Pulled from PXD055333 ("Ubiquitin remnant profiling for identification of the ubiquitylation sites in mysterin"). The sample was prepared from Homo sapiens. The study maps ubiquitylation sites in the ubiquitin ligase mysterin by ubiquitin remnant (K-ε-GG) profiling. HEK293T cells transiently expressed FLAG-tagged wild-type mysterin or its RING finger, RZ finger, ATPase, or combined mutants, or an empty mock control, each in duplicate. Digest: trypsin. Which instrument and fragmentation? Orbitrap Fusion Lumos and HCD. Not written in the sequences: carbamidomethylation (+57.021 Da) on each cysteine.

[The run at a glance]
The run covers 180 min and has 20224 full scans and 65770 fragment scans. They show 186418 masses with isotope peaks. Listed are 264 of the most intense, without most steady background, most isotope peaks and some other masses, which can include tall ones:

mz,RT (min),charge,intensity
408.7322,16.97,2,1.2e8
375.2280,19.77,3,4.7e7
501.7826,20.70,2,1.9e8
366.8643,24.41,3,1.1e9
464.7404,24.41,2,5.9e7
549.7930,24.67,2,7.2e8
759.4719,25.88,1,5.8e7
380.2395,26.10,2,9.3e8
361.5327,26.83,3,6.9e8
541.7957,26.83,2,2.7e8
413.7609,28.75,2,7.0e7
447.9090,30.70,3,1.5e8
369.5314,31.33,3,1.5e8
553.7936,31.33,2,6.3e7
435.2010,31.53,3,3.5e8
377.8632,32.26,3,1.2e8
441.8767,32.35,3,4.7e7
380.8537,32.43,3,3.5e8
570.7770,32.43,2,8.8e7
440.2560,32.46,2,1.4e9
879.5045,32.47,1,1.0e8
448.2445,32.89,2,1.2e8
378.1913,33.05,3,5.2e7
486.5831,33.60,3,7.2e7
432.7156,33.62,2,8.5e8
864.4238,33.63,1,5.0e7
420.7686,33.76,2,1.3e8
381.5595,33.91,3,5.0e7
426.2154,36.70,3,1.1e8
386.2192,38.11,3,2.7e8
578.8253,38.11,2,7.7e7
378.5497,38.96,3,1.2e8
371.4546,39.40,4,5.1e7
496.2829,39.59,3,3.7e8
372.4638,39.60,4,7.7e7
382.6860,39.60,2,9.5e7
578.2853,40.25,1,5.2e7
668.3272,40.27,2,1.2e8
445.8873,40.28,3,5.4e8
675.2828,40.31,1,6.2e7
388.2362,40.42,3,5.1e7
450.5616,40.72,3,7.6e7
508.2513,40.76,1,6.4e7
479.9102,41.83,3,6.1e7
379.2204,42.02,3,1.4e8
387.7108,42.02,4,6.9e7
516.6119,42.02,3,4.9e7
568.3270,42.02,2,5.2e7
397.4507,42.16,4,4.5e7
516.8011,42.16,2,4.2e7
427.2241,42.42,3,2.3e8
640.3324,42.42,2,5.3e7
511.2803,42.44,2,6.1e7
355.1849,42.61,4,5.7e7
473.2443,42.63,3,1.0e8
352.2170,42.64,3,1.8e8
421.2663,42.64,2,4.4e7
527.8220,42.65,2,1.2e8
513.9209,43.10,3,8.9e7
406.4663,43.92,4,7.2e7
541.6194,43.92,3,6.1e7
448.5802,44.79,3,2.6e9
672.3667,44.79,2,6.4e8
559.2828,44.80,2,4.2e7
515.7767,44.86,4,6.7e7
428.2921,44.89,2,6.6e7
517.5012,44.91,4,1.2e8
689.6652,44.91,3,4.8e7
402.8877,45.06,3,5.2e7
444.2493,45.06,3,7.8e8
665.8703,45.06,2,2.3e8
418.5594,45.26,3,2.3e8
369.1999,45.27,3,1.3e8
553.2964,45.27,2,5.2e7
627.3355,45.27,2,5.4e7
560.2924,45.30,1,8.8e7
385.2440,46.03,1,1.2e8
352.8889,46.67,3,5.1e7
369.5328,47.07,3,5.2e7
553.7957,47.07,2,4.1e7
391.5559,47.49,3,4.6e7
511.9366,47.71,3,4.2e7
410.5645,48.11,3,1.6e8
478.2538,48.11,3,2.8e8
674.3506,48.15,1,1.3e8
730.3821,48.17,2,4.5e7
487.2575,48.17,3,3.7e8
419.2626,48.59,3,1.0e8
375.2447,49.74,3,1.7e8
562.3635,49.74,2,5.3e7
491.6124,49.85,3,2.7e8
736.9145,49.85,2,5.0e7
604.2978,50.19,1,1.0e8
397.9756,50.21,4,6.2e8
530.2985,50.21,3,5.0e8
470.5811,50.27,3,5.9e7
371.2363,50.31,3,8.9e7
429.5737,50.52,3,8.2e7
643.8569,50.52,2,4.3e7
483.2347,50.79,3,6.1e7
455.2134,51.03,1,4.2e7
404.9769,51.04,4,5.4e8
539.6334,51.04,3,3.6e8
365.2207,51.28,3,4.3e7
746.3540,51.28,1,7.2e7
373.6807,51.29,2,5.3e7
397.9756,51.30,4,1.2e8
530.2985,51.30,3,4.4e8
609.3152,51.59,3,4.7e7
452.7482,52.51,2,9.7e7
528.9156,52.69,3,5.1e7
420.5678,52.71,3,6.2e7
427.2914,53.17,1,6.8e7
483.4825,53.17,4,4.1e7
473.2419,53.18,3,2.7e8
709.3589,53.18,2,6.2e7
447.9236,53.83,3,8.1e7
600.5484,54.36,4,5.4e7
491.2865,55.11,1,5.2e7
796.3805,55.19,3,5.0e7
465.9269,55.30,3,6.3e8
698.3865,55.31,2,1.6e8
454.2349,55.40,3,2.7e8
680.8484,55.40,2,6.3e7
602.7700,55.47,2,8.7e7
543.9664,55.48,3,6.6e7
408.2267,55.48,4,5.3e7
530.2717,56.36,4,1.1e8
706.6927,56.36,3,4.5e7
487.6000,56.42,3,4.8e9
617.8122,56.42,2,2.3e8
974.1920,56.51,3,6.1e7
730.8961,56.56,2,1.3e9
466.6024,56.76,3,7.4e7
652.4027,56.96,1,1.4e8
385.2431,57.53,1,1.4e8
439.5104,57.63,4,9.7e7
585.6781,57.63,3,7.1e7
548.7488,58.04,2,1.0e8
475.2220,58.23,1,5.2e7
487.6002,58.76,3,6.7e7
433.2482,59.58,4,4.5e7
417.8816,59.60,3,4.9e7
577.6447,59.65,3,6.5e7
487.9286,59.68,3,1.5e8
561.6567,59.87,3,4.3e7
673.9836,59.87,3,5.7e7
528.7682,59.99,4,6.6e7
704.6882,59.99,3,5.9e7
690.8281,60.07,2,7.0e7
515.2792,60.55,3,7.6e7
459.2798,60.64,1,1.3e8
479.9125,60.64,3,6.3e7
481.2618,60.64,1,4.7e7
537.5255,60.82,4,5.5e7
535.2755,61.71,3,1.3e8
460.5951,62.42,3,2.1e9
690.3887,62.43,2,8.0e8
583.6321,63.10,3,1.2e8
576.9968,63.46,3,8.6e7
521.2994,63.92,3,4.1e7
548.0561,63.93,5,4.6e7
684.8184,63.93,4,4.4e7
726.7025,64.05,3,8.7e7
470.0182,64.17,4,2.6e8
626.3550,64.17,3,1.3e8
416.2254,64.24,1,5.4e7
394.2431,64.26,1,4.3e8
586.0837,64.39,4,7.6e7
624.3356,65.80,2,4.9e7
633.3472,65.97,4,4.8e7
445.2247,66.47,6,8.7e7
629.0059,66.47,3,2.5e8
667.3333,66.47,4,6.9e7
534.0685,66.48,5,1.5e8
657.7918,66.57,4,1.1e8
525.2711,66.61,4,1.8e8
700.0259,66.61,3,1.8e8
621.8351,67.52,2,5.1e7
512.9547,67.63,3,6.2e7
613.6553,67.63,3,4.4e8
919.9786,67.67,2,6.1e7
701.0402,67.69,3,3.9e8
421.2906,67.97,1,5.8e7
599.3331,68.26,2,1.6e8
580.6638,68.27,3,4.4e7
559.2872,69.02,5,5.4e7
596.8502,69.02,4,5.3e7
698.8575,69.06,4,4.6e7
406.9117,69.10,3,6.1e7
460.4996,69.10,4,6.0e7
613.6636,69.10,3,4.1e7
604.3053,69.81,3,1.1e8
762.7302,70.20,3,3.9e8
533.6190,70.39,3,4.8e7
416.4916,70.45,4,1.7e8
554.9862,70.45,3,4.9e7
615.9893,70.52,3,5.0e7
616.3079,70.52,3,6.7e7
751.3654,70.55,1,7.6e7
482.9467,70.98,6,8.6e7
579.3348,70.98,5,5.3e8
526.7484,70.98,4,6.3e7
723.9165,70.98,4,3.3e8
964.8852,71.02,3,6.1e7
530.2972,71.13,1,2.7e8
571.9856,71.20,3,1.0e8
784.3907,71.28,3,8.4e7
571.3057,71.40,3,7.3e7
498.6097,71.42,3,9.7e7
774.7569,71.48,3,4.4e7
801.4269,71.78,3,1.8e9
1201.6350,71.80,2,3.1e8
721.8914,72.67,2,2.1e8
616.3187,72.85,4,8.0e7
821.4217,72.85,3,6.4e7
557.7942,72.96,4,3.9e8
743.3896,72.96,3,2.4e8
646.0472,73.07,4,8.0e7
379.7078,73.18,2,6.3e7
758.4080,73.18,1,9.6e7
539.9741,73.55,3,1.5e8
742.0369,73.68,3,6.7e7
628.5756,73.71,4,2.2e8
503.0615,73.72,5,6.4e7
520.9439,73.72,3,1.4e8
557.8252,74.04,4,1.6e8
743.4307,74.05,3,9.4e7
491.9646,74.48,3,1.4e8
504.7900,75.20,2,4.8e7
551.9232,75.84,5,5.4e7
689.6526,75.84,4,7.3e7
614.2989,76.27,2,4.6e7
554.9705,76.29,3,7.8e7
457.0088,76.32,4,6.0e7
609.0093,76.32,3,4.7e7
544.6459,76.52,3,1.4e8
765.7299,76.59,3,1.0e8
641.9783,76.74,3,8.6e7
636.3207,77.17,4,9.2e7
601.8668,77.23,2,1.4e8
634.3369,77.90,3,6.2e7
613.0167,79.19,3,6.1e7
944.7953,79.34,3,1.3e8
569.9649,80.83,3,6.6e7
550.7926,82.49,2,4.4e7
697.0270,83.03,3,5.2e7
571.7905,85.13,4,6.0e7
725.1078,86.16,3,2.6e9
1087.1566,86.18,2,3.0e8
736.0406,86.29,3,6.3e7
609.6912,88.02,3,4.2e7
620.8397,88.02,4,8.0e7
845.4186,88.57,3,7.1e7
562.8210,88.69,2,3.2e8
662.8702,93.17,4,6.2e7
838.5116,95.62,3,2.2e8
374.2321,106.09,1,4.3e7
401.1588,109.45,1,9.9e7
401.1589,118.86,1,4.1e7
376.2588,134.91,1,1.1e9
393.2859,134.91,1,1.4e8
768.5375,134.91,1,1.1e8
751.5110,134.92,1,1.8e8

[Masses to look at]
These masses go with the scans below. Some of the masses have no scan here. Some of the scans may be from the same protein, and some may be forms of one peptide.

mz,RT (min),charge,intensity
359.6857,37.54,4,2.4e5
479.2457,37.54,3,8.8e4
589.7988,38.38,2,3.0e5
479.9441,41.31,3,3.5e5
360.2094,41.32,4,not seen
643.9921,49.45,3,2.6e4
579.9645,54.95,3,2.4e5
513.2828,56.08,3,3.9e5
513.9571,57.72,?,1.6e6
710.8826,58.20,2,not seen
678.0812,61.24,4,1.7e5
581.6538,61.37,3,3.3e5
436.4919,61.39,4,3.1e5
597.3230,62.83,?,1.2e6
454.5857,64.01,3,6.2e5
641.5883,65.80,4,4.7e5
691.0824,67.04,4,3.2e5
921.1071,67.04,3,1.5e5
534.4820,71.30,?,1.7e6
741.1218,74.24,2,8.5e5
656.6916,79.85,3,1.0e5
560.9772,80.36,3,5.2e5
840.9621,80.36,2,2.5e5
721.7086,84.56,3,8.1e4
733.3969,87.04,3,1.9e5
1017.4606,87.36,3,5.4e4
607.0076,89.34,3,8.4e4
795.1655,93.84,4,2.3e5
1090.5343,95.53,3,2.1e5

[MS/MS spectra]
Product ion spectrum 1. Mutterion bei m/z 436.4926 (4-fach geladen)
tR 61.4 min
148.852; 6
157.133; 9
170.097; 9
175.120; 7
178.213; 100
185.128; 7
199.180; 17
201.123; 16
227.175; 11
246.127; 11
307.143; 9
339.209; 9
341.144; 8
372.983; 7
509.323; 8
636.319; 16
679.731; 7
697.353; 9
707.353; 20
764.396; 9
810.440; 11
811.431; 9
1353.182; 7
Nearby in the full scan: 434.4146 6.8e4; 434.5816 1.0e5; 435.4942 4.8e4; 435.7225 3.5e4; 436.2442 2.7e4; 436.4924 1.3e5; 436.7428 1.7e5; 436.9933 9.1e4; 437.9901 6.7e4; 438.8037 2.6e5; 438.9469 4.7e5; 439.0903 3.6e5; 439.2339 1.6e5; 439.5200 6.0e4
Best match: DLKPENLLLASK(+114.04)CK 0.90
Protein: Calcium/calmodulin-dependent protein kinase type II subunit gamma (CAMK2G, Q13555) (or a close relative)
Annotated peaks: {"a2+": 201.123, "y2+": 307.143, "internal PEN": 341.144, "y4+": 636.319, "b6+": 697.353, "y5+": 707.353, "b7+": 810.440}

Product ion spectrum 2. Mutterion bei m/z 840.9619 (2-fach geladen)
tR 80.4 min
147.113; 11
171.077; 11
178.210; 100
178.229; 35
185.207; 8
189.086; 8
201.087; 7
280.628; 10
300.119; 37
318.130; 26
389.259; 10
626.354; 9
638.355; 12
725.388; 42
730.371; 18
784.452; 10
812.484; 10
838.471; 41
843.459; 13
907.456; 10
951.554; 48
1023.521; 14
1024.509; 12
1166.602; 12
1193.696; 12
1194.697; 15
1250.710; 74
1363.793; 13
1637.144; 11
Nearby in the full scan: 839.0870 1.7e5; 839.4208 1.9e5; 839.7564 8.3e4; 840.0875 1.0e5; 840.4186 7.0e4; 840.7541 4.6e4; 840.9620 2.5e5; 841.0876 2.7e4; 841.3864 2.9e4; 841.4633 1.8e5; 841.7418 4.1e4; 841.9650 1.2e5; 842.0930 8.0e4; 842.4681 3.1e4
Best match: STEIGK(+114.04)LLSSYLQK 0.99
Protein: Thymidylate kinase (DTYMK, P23919)
Annotated peaks: {"y1+": 147.113, "b2-H2O+": 171.077, "b2+": 189.086, "b3-H2O+": 300.119, "b3+": 318.130, "y5+": 638.355, "y6+": 725.388, "b6+": 730.371, "y7+": 838.471, "b7+": 843.459, "y8+": 951.554, "y9+": 1193.696, "y9+ 13C": 1194.697, "y10+": 1250.710, "y11+": 1363.793}

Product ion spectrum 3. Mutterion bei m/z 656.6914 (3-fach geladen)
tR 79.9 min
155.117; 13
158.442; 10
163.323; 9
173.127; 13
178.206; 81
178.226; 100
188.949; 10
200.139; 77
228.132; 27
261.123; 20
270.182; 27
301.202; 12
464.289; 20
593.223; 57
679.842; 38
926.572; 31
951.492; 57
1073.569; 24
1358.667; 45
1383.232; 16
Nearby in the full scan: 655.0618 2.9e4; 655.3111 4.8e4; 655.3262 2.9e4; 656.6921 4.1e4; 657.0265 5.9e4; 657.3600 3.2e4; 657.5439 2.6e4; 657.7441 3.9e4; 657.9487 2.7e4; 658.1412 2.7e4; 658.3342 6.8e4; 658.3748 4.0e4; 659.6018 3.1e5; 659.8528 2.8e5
Best match: NIIGVIPYFPYSK(+114.04)QSK 0.50 or NIIGVIPYFPYSKQSK(+114.04) 0.10
Protein: Phosphoribosyl pyrophosphate synthase-associated protein 1 (PRPSAP1, Q14558), if the peptide is right
Annotated peaks (best match): {"a2+": 200.139, "b2+": 228.132, "internal IGV": 270.182, "y10++": 679.842, "y7+": 951.492, "y10+": 1358.667}

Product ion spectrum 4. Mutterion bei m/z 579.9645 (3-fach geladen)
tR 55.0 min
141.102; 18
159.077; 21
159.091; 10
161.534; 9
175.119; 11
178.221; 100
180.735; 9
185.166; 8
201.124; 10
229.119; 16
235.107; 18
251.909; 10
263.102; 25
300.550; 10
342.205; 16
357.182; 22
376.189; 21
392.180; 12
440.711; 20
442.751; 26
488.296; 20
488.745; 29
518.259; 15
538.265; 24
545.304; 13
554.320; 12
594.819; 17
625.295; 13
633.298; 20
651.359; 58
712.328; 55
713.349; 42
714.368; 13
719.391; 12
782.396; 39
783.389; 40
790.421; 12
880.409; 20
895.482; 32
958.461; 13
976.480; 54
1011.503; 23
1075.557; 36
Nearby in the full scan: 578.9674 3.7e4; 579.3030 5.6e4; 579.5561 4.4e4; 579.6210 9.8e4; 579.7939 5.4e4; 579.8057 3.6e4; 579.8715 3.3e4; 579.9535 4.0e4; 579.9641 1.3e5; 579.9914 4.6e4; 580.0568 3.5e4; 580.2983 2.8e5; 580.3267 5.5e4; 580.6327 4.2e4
Best match: GTYDILVTK(+114.04)DNQTR 0.99
Protein: cAMP-dependent protein kinase type II-alpha regulatory subunit (PRKAR2A, P13861)
Annotated peaks: {"b2+": 159.077, "y1+": 175.119, "internal DIL": 342.205, "internal YDI": 392.180, "y7++": 488.745, "y4+": 518.259, "y9++": 594.819, "y5+": 633.298, "y10++": 651.359, "b13++": 782.396, "y12++": 790.421, "y7-H2O+": 958.461, "y7+": 976.480, "y8+": 1075.557}

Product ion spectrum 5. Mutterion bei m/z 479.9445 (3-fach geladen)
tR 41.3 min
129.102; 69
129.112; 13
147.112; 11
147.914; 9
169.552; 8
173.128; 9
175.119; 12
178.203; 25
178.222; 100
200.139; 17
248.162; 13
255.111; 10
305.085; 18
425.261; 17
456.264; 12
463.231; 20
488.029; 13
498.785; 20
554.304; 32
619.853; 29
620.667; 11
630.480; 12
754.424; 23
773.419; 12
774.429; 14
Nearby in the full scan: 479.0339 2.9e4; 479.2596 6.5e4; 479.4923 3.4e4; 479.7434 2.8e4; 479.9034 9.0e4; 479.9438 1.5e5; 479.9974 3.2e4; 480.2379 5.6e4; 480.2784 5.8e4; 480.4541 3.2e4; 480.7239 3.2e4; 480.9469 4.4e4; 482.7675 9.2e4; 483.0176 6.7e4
Best match: AKLEK(+114.04)SLEHLR 0.99
Protein: E3 ubiquitin-protein ligase TRIM11 (TRIM11, Q96F44)
Annotated peaks: {"y1+": 175.119, "b2+": 200.139, "y3+": 425.261, "y10+++": 456.264, "y7++": 498.785, "y4+": 554.304, "y9++": 619.853, "y6+": 754.424}

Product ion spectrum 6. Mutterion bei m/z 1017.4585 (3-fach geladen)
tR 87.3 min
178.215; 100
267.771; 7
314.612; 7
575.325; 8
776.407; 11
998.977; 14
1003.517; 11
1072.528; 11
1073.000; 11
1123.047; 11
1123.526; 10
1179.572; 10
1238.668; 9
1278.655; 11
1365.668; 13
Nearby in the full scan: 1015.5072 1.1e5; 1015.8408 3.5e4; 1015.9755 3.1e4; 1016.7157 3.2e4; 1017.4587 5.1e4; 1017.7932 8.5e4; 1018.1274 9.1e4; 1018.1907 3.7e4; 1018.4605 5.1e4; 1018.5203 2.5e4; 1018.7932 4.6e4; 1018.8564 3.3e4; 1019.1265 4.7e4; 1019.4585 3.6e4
Best match: GSDCCLLTFSVDDSQSFQNLSNWK(+114.04)K 0.85
Protein: Ras-related protein Rab-9A (RAB9A, P51151)
Annotated peaks: {"y3+": 575.325, "y5+": 776.407, "y16++": 998.977, "y7+": 1003.517, "y18++": 1123.047, "y19++": 1179.572, "y9+": 1278.655, "y10+": 1365.668}

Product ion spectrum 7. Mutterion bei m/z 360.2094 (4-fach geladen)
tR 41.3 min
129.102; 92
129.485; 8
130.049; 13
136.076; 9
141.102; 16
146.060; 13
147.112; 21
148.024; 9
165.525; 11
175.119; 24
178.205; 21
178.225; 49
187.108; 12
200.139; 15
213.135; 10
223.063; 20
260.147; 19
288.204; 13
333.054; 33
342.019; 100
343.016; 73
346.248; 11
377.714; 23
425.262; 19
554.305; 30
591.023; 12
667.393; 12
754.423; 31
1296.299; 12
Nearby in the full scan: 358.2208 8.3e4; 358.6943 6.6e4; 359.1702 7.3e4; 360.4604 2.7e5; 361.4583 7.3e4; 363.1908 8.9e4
Same neutral mass as scan 5, in a different charge state and at about the same time. Shared peaks include scan 5's b2+, y1+, y3+, y4+ and y6+.
Best match: AKLEK(+114.04)SLEHLR 0.90 or AK(+114.04)LEKSLEHLR 0.05
Protein: E3 ubiquitin-protein ligase TRIM11 (TRIM11, Q96F44)
Annotated peaks (best match): {"y1+": 175.119, "b2+": 200.139, "y3++": 213.135, "y2+": 288.204, "y6++": 377.714, "y3+": 425.262, "y4+": 554.305, "y5+": 667.393, "y6+": 754.423}

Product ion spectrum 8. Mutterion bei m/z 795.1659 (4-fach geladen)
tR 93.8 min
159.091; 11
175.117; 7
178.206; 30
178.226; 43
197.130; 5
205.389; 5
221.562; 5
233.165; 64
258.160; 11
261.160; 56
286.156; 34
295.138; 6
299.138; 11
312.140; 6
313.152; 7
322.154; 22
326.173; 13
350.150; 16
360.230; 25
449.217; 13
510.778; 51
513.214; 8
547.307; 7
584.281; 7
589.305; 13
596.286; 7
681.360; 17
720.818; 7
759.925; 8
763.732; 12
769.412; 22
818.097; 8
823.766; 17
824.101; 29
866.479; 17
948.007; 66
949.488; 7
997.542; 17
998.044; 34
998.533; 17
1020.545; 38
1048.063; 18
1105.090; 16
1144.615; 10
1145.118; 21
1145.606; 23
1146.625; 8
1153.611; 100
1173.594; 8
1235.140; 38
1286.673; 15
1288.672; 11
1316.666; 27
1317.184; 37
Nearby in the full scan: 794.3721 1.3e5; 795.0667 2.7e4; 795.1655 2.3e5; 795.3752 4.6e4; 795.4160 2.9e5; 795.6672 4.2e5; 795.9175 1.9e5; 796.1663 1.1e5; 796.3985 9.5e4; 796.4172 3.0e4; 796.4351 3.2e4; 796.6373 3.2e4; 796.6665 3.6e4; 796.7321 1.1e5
Best match: FIVWYYPNTVYVDRDILPK(+114.04)TLYER 0.99
Protein: Isoform IFT80-L of Intraflagellar transport protein 80 homolog (IFT80, Q9P2H3-3) (or a close relative)
Annotated peaks: {"imm W": 159.091, "y1+": 175.117, "a2+": 233.165, "b2+": 261.160, "y2-H2O+": 286.156, "internal PNT": 313.152, "internal WY-CO": 322.154, "internal WY": 350.150, "b3+": 360.230, "y3-H2O+": 449.217, "y7++": 510.778, "internal WYY": 513.214, "y5+": 681.360, "y18+++": 769.412, "y19+++": 823.766, "y19+++ 13C": 824.101, "y13++": 866.479, "y14++": 948.007, "y15++": 997.542, "y15++ 13C": 998.044, "y7+": 1020.545, "y16++": 1048.063, "y17++": 1105.090, "y18-H2O++": 1144.615, "y18-H2O++ 13C": 1145.118, "y18++": 1153.611, "y19++": 1235.140, "y20++": 1316.666}

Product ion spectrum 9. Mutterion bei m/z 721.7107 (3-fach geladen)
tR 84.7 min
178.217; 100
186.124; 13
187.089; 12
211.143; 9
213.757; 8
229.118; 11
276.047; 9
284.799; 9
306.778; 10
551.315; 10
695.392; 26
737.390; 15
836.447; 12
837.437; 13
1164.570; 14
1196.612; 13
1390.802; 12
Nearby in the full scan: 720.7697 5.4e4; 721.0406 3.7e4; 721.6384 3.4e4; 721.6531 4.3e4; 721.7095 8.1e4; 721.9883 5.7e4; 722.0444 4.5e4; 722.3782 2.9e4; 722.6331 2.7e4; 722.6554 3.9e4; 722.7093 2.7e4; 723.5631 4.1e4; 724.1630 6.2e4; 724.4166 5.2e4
Best match: LDTSDLEPTLK(+114.04)VADFGLSK 0.90
Protein: Serine/threonine-protein kinase PDIK1L (PDIK1L, Q8N165)
Annotated peaks: {"b2+": 229.118, "y5+": 551.315, "y12++": 695.392, "y7+": 737.390, "y8+": 836.447}

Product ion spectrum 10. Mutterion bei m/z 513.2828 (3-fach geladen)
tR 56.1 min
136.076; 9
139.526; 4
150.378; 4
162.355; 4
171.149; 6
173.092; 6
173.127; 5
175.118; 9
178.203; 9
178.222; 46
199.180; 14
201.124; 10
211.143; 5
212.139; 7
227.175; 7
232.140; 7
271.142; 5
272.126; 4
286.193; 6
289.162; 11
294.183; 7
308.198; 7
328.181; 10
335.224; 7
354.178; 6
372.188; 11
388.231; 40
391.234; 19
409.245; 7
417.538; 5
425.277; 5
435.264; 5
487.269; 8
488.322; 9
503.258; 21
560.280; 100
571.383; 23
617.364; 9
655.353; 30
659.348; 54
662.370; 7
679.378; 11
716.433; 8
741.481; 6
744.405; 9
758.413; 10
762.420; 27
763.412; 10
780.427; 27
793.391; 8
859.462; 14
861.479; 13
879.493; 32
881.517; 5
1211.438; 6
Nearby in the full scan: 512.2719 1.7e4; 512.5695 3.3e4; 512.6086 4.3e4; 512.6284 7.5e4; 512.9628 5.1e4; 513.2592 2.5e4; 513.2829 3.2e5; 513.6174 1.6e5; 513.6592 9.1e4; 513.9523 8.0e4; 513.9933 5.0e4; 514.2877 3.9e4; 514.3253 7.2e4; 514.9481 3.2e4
Best match: EK(+114.04)PPITVVGDVGGR 0.99
Protein: Phosphoribosyl pyrophosphate synthase-associated protein 1 (PRPSAP1, Q14558) (or a close relative)
Annotated peaks: {"internal TV-CO": 173.127, "y1+": 175.118, "internal TV": 201.124, "internal PI": 211.143, "y2+": 232.140, "internal VGD": 272.126, "y3+": 289.162, "internal PPI": 308.198, "b2-H2O+": 354.178, "b2+": 372.188, "y4+": 388.231, "internal PPIT": 409.245, "y5+": 503.258, "y6+": 560.280, "y7+": 659.348, "b5+": 679.378, "y8+": 758.413, "b6-H2O+": 762.420, "b6+": 780.427, "y9+": 859.462, "b7-H2O+": 861.479, "b7+": 879.493}

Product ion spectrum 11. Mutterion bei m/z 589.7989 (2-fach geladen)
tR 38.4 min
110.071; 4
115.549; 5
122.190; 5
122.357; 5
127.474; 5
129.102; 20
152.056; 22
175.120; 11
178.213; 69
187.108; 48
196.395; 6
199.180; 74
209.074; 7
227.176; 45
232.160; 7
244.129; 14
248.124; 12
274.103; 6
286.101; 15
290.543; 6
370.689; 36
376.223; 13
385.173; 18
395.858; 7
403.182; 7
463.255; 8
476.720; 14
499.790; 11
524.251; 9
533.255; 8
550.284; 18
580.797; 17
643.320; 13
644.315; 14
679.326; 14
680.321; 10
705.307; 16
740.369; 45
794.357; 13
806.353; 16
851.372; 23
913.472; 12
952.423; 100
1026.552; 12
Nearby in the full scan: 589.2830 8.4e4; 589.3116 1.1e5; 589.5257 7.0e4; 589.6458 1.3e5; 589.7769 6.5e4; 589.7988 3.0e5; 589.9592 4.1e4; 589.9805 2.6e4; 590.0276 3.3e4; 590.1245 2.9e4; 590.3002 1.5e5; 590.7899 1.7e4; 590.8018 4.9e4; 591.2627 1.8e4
Best match: unknown

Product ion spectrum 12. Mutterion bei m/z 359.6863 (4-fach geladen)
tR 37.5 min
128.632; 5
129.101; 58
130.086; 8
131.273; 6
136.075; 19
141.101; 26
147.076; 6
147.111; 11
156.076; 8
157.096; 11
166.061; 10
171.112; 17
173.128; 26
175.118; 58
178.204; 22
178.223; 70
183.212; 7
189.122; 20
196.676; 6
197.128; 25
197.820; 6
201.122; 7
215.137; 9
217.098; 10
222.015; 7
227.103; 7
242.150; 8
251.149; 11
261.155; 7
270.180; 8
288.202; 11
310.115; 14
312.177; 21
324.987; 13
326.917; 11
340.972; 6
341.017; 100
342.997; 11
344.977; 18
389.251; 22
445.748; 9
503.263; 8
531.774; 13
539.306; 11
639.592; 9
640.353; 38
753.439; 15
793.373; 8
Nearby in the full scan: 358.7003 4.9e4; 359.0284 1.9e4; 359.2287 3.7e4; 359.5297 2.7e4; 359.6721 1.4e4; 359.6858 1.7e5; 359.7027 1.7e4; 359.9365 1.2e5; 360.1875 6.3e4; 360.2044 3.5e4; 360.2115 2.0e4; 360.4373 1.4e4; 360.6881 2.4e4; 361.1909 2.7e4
Best match: K(+114.04)MGDHLTNLHR 0.99
Protein: Ferritin light chain (FTL, P02792)
Annotated peaks: {"y1+": 175.118, "internal GDH": 310.115, "y2+": 312.177, "y7++": 445.748, "y8++": 503.263, "y9++": 531.774, "y4+": 539.306, "y5+": 640.353, "y6+": 753.439}

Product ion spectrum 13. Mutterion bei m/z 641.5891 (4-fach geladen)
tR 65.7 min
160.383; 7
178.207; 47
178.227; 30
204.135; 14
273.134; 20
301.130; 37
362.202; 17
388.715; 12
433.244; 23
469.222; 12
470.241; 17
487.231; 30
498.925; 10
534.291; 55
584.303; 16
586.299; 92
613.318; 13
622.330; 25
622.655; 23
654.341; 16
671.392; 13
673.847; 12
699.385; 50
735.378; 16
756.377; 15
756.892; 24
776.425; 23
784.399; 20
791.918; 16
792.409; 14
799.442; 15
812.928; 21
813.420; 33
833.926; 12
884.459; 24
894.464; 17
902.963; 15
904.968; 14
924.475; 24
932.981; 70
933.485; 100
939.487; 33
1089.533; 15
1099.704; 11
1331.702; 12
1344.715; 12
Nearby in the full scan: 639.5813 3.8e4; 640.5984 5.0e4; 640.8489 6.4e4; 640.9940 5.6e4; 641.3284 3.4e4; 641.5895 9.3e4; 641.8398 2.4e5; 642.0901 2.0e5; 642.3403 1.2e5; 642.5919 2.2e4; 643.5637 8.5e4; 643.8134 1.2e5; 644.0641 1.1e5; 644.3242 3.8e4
Best match: HYSVVLPTVSHSGFLYK(+114.04)TASAGK 0.99
Protein: Arf-GAP with Rho-GAP domain, ANK repeat and PH domain-containing protein 1 (ARAP1, Q96P48)
Annotated peaks: {"y2+": 204.135, "a2+": 273.134, "b2+": 301.130, "y4+": 362.202, "y7++": 388.715, "y5+": 433.244, "b4-H2O+": 469.222, "y8++": 470.241, "b4+": 487.231, "y6+": 534.291, "b5+": 586.299, "y17+++": 622.330, "b12++": 654.341, "a6+": 671.392, "b13-H2O++": 673.847, "b6+": 699.385, "b14++": 756.377, "y7+": 776.425, "y14++": 784.399, "b15++": 812.928, "y15++": 833.926, "y16++": 884.459, "b16++": 894.464, "y17-NH3++": 924.475, "y17++": 932.981, "y17++ 13C": 933.485, "y8+": 939.487}

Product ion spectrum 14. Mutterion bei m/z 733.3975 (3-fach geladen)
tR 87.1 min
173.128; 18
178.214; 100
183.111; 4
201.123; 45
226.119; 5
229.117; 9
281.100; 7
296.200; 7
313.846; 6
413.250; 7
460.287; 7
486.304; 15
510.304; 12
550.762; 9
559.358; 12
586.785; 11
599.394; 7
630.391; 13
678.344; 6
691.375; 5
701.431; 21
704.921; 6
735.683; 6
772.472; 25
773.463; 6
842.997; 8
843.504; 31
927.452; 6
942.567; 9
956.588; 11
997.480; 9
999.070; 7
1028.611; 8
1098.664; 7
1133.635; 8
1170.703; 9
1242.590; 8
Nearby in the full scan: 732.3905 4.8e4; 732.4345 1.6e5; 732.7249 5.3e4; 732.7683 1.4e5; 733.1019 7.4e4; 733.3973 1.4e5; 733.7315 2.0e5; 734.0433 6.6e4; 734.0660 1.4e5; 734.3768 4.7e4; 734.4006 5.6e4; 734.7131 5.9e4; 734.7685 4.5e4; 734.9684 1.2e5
Best match: DIGEGNLSTAAAAALAAAAVK(+114.04)AK 0.90
Protein: SWI/SNF complex subunit SMARCC2 (SMARCC2, Q8TAQ2)
Annotated peaks: {"a2+": 201.123, "b2+": 229.117, "internal AVK(+114.04)": 413.250, "y3+": 460.287, "y4+": 559.358, "y5+": 630.391, "y6+": 701.431, "y7+": 772.472, "y8+": 843.504, "y9+": 956.588, "y11+": 1098.664, "b14+": 1242.590}

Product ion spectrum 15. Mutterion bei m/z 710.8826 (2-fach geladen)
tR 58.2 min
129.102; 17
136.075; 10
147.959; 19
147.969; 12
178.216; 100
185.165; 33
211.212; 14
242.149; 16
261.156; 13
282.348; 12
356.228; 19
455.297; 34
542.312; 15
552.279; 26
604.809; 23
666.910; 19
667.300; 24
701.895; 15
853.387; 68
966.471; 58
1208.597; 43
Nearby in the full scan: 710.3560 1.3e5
Best match: LVK(+114.04)IWDYQNK 0.99
Protein: Coatomer subunit beta' (COPB2, P35606)
Annotated peaks: {"y1-H2O+": 129.102, "imm Y": 136.075, "a2+": 185.165, "y2+": 261.156, "internal K(+114.04)I": 356.228, "b3+": 455.297, "internal K(+114.04)IW": 542.312, "y4+": 552.279, "y8++": 604.809, "y5+": 667.300, "y6+": 853.387, "y7+": 966.471, "y8+": 1208.597}

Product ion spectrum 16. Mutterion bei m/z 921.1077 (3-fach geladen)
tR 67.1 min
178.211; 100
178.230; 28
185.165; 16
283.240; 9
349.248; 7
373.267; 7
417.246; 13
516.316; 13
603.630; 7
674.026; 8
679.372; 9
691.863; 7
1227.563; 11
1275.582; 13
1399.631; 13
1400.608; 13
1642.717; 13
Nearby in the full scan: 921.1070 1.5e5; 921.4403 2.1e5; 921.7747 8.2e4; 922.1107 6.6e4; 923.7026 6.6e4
Best match: IVK(+114.04)ADEHVIDQGDDGDNFYVIER 0.90
Protein: cAMP-dependent protein kinase type II-alpha regulatory subunit (PRKAR2A, P13861)
Annotated peaks: {"a2+": 185.165, "y3+": 417.246, "y4+": 516.316, "y5+": 679.372, "y10+": 1227.563, "y12+": 1399.631, "y14+": 1642.717}

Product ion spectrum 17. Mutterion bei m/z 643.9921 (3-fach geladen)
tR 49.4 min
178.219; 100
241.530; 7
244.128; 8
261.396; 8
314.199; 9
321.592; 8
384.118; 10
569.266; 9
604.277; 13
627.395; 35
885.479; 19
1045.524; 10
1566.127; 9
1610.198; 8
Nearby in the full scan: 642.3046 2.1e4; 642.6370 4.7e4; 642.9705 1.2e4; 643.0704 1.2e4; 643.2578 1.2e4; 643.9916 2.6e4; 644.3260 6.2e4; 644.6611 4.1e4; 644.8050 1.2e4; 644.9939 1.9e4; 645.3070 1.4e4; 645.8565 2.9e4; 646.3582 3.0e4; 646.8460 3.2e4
Best match: TTHYTPLACGSNPLK(+114.04)R 0.90
Protein: H/ACA ribonucleoprotein complex subunit DKC1 (DKC1, O60832)
Annotated peaks: {"y4++": 314.199, "b5+": 604.277, "y4+": 627.395, "y7+": 885.479, "y8+": 1045.524}

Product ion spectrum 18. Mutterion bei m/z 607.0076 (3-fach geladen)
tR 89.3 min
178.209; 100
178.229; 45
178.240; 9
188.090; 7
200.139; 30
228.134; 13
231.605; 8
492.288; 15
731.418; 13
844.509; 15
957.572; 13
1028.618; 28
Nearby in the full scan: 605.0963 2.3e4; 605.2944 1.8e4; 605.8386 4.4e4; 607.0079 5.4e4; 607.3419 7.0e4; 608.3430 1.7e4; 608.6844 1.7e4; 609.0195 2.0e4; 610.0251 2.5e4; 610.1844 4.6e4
Best match: NLVDSYVAIINK(+114.04)SIR 0.90
Protein: Dynamin-2 (DNM2, P50570)
Annotated peaks: {"a2+": 200.139, "b2+": 228.134, "y5+": 731.418, "y6+": 844.509, "y7+": 957.572, "y8+": 1028.618}

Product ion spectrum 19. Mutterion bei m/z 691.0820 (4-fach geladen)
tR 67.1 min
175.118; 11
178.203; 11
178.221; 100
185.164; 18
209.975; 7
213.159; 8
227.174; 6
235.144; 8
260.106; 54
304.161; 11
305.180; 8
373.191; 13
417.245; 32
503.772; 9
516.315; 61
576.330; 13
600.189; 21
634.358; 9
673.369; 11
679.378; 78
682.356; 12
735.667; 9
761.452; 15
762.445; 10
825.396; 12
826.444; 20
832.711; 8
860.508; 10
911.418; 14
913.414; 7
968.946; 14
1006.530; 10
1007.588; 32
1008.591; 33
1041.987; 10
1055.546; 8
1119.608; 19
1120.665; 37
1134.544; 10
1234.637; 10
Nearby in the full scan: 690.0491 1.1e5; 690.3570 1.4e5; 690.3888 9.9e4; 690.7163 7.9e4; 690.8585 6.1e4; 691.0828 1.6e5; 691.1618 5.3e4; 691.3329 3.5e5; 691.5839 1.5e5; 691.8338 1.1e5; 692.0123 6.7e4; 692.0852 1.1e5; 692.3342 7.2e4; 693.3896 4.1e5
Same neutral mass as scan 16, at another charge and at about the same time. The peaks in common include scan 16's y3+, y4+ and y5+.
Best match: IVK(+114.04)ADEHVIDQGDDGDNFYVIER 0.99
Protein: cAMP-dependent protein kinase type II-alpha regulatory subunit (PRKAR2A, P13861)
Annotated peaks: {"y1+": 175.118, "a2+": 185.164, "b2+": 213.159, "y2+": 304.161, "y3+": 417.245, "b8++": 503.772, "y4+": 516.315, "y5+": 679.378, "b14++": 825.396, "y6+": 826.444, "b16++": 911.418, "b8+": 1006.530, "b18++": 1041.987, "b9+": 1119.608, "b10+": 1234.637}

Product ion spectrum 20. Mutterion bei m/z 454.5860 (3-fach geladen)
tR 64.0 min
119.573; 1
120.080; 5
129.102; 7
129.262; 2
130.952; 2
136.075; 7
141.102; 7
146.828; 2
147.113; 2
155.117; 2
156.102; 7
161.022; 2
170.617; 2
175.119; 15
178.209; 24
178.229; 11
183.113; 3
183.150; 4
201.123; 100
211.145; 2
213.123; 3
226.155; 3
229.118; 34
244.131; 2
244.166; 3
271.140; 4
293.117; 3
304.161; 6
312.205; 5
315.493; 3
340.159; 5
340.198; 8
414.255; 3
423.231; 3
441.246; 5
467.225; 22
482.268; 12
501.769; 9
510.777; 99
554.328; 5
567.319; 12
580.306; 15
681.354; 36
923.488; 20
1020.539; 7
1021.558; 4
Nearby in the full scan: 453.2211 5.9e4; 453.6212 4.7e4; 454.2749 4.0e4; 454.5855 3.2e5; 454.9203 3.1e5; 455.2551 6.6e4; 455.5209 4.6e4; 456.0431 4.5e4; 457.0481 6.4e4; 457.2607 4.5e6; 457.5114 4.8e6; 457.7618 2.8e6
Compared with scan 8, this peptide measures about 1815.90 Da lighter. Shared peaks include scan 8's y1+, y5+, y7+ and y7++.
Best match: DILPK(+114.04)TLYER 0.99
Protein: Isoform IFT80-L of Intraflagellar transport protein 80 homolog (IFT80, Q9P2H3-3) (or a close relative)
Annotated peaks: {"imm Y": 136.075, "y1+": 175.119, "internal LP-CO": 183.150, "a2+": 201.123, "internal LP": 211.145, "b2+": 229.118, "y2+": 304.161, "internal PK(+114.04)-CO": 312.205, "internal PK(+114.04)": 340.198, "internal PK(+114.04)T-H2O": 423.231, "internal PK(+114.04)T": 441.246, "y3+": 467.225, "y7-H2O++": 501.769, "y7++": 510.777, "internal LPK(+114.04)T": 554.328, "y8++": 567.319, "y4+": 580.306, "y5+": 681.354, "y6+": 923.488, "y7+": 1020.539}

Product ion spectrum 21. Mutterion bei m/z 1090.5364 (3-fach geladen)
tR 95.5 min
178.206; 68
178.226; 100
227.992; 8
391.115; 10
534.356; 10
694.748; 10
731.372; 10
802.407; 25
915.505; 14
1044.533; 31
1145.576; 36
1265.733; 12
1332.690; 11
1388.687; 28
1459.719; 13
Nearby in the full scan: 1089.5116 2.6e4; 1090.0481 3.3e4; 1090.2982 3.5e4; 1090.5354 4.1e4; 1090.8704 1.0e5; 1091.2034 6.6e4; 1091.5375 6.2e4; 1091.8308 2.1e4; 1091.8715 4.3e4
Best match: GLEQLK(+114.04)AQLVAGDDEEAGWTELAEQEVAR 0.90
Protein: BLOC-2 complex member HPS6 (HPS6, Q86YV9)
Annotated peaks: {"y6+": 731.372, "y7+": 802.407, "y8+": 915.505, "y9+": 1044.533, "y10+": 1145.576, "b11+": 1265.733, "y12+": 1388.687, "y13+": 1459.719}

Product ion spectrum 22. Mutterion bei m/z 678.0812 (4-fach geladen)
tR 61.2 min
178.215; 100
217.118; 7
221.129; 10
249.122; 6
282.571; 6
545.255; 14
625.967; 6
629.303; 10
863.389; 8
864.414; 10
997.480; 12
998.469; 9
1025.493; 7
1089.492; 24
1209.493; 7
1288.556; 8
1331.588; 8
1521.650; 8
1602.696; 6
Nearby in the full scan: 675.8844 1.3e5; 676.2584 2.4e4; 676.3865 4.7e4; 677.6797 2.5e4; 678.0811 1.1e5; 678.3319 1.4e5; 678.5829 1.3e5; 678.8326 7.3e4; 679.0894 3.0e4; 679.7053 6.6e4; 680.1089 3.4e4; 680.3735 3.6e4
Best match: FTGNQIAK(+114.04)IYQQNPEAYSHTER 0.60
Protein: Xylulose kinase (XYLB, O75191), if the peptide is right
Annotated peaks: {"a2+": 221.129, "b2+": 249.122, "y9++": 545.255, "y5+": 629.303, "y7+": 863.389, "y9+": 1089.492, "y11+": 1331.588}

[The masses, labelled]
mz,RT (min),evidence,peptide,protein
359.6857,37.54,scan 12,K(+114.04)MGDHLTNLHR,FTL
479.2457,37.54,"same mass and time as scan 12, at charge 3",K(+114.04)MGDHLTNLHR,FTL
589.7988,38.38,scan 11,no label,-
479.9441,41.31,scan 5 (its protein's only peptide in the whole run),AKLEK(+114.04)SLEHLR,TRIM11 (rests on one peptide)
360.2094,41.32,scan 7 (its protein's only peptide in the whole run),AKLEK(+114.04)SLEHLR (site uncertain),TRIM11 (rests on one peptide)
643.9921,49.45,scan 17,TTHYTPLACGSNPLK(+114.04)R,DKC1
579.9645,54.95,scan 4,GTYDILVTK(+114.04)DNQTR,PRKAR2A
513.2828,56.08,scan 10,EK(+114.04)PPITVVGDVGGR,PRPSAP1 (or a close relative)
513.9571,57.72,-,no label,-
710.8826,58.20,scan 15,LVK(+114.04)IWDYQNK,COPB2
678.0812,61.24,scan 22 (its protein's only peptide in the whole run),FTGNQIAK(+114.04)IYQQNPEAYSHTER (uncertain),"XYLB, if the peptide is right (rests on one peptide)"
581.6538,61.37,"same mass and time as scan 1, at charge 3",DLKPENLLLASK(+114.04)CK,CAMK2G (or a close relative)
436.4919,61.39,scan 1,DLKPENLLLASK(+114.04)CK,CAMK2G (or a close relative)
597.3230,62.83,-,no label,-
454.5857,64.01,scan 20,DILPK(+114.04)TLYER,IFT80 (or a close relative)
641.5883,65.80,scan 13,HYSVVLPTVSHSGFLYK(+114.04)TASAGK,ARAP1
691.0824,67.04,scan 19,IVK(+114.04)ADEHVIDQGDDGDNFYVIER,PRKAR2A
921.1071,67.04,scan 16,IVK(+114.04)ADEHVIDQGDDGDNFYVIER,PRKAR2A
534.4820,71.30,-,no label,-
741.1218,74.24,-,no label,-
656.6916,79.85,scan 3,NIIGVIPYFPYSK(+114.04)QSK (uncertain),"PRPSAP1, if the peptide is right"
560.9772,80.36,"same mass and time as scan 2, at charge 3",STEIGK(+114.04)LLSSYLQK,DTYMK
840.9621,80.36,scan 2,STEIGK(+114.04)LLSSYLQK,DTYMK
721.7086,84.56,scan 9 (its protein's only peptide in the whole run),LDTSDLEPTLK(+114.04)VADFGLSK,PDIK1L (rests on one peptide)
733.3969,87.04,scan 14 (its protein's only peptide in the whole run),DIGEGNLSTAAAAALAAAAVK(+114.04)AK,SMARCC2 (rests on one peptide)
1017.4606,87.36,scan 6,GSDCCLLTFSVDDSQSFQNLSNWK(+114.04)K,RAB9A
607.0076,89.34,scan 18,NLVDSYVAIINK(+114.04)SIR,DNM2
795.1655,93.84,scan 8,FIVWYYPNTVYVDRDILPK(+114.04)TLYER,IFT80 (or a close relative)
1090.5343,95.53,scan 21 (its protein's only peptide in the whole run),GLEQLK(+114.04)AQLVAGDDEEAGWTELAEQEVAR,HPS6 (rests on one peptide)

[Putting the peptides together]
- Scans 4, 16 and 19: 2 peptides of cAMP-dependent protein kinase type II-alpha regulatory subunit (PRKAR2A, P13861). These scans cover residues 159-195 of its 404 residues.
- Scans 8 and 20: 2 peptides of Isoform IFT80-L of Intraflagellar transport protein 80 homolog (IFT80, Q9P2H3-3). These scans cover residues 832-855 of its 1080 residues. Each could also come from a close relative.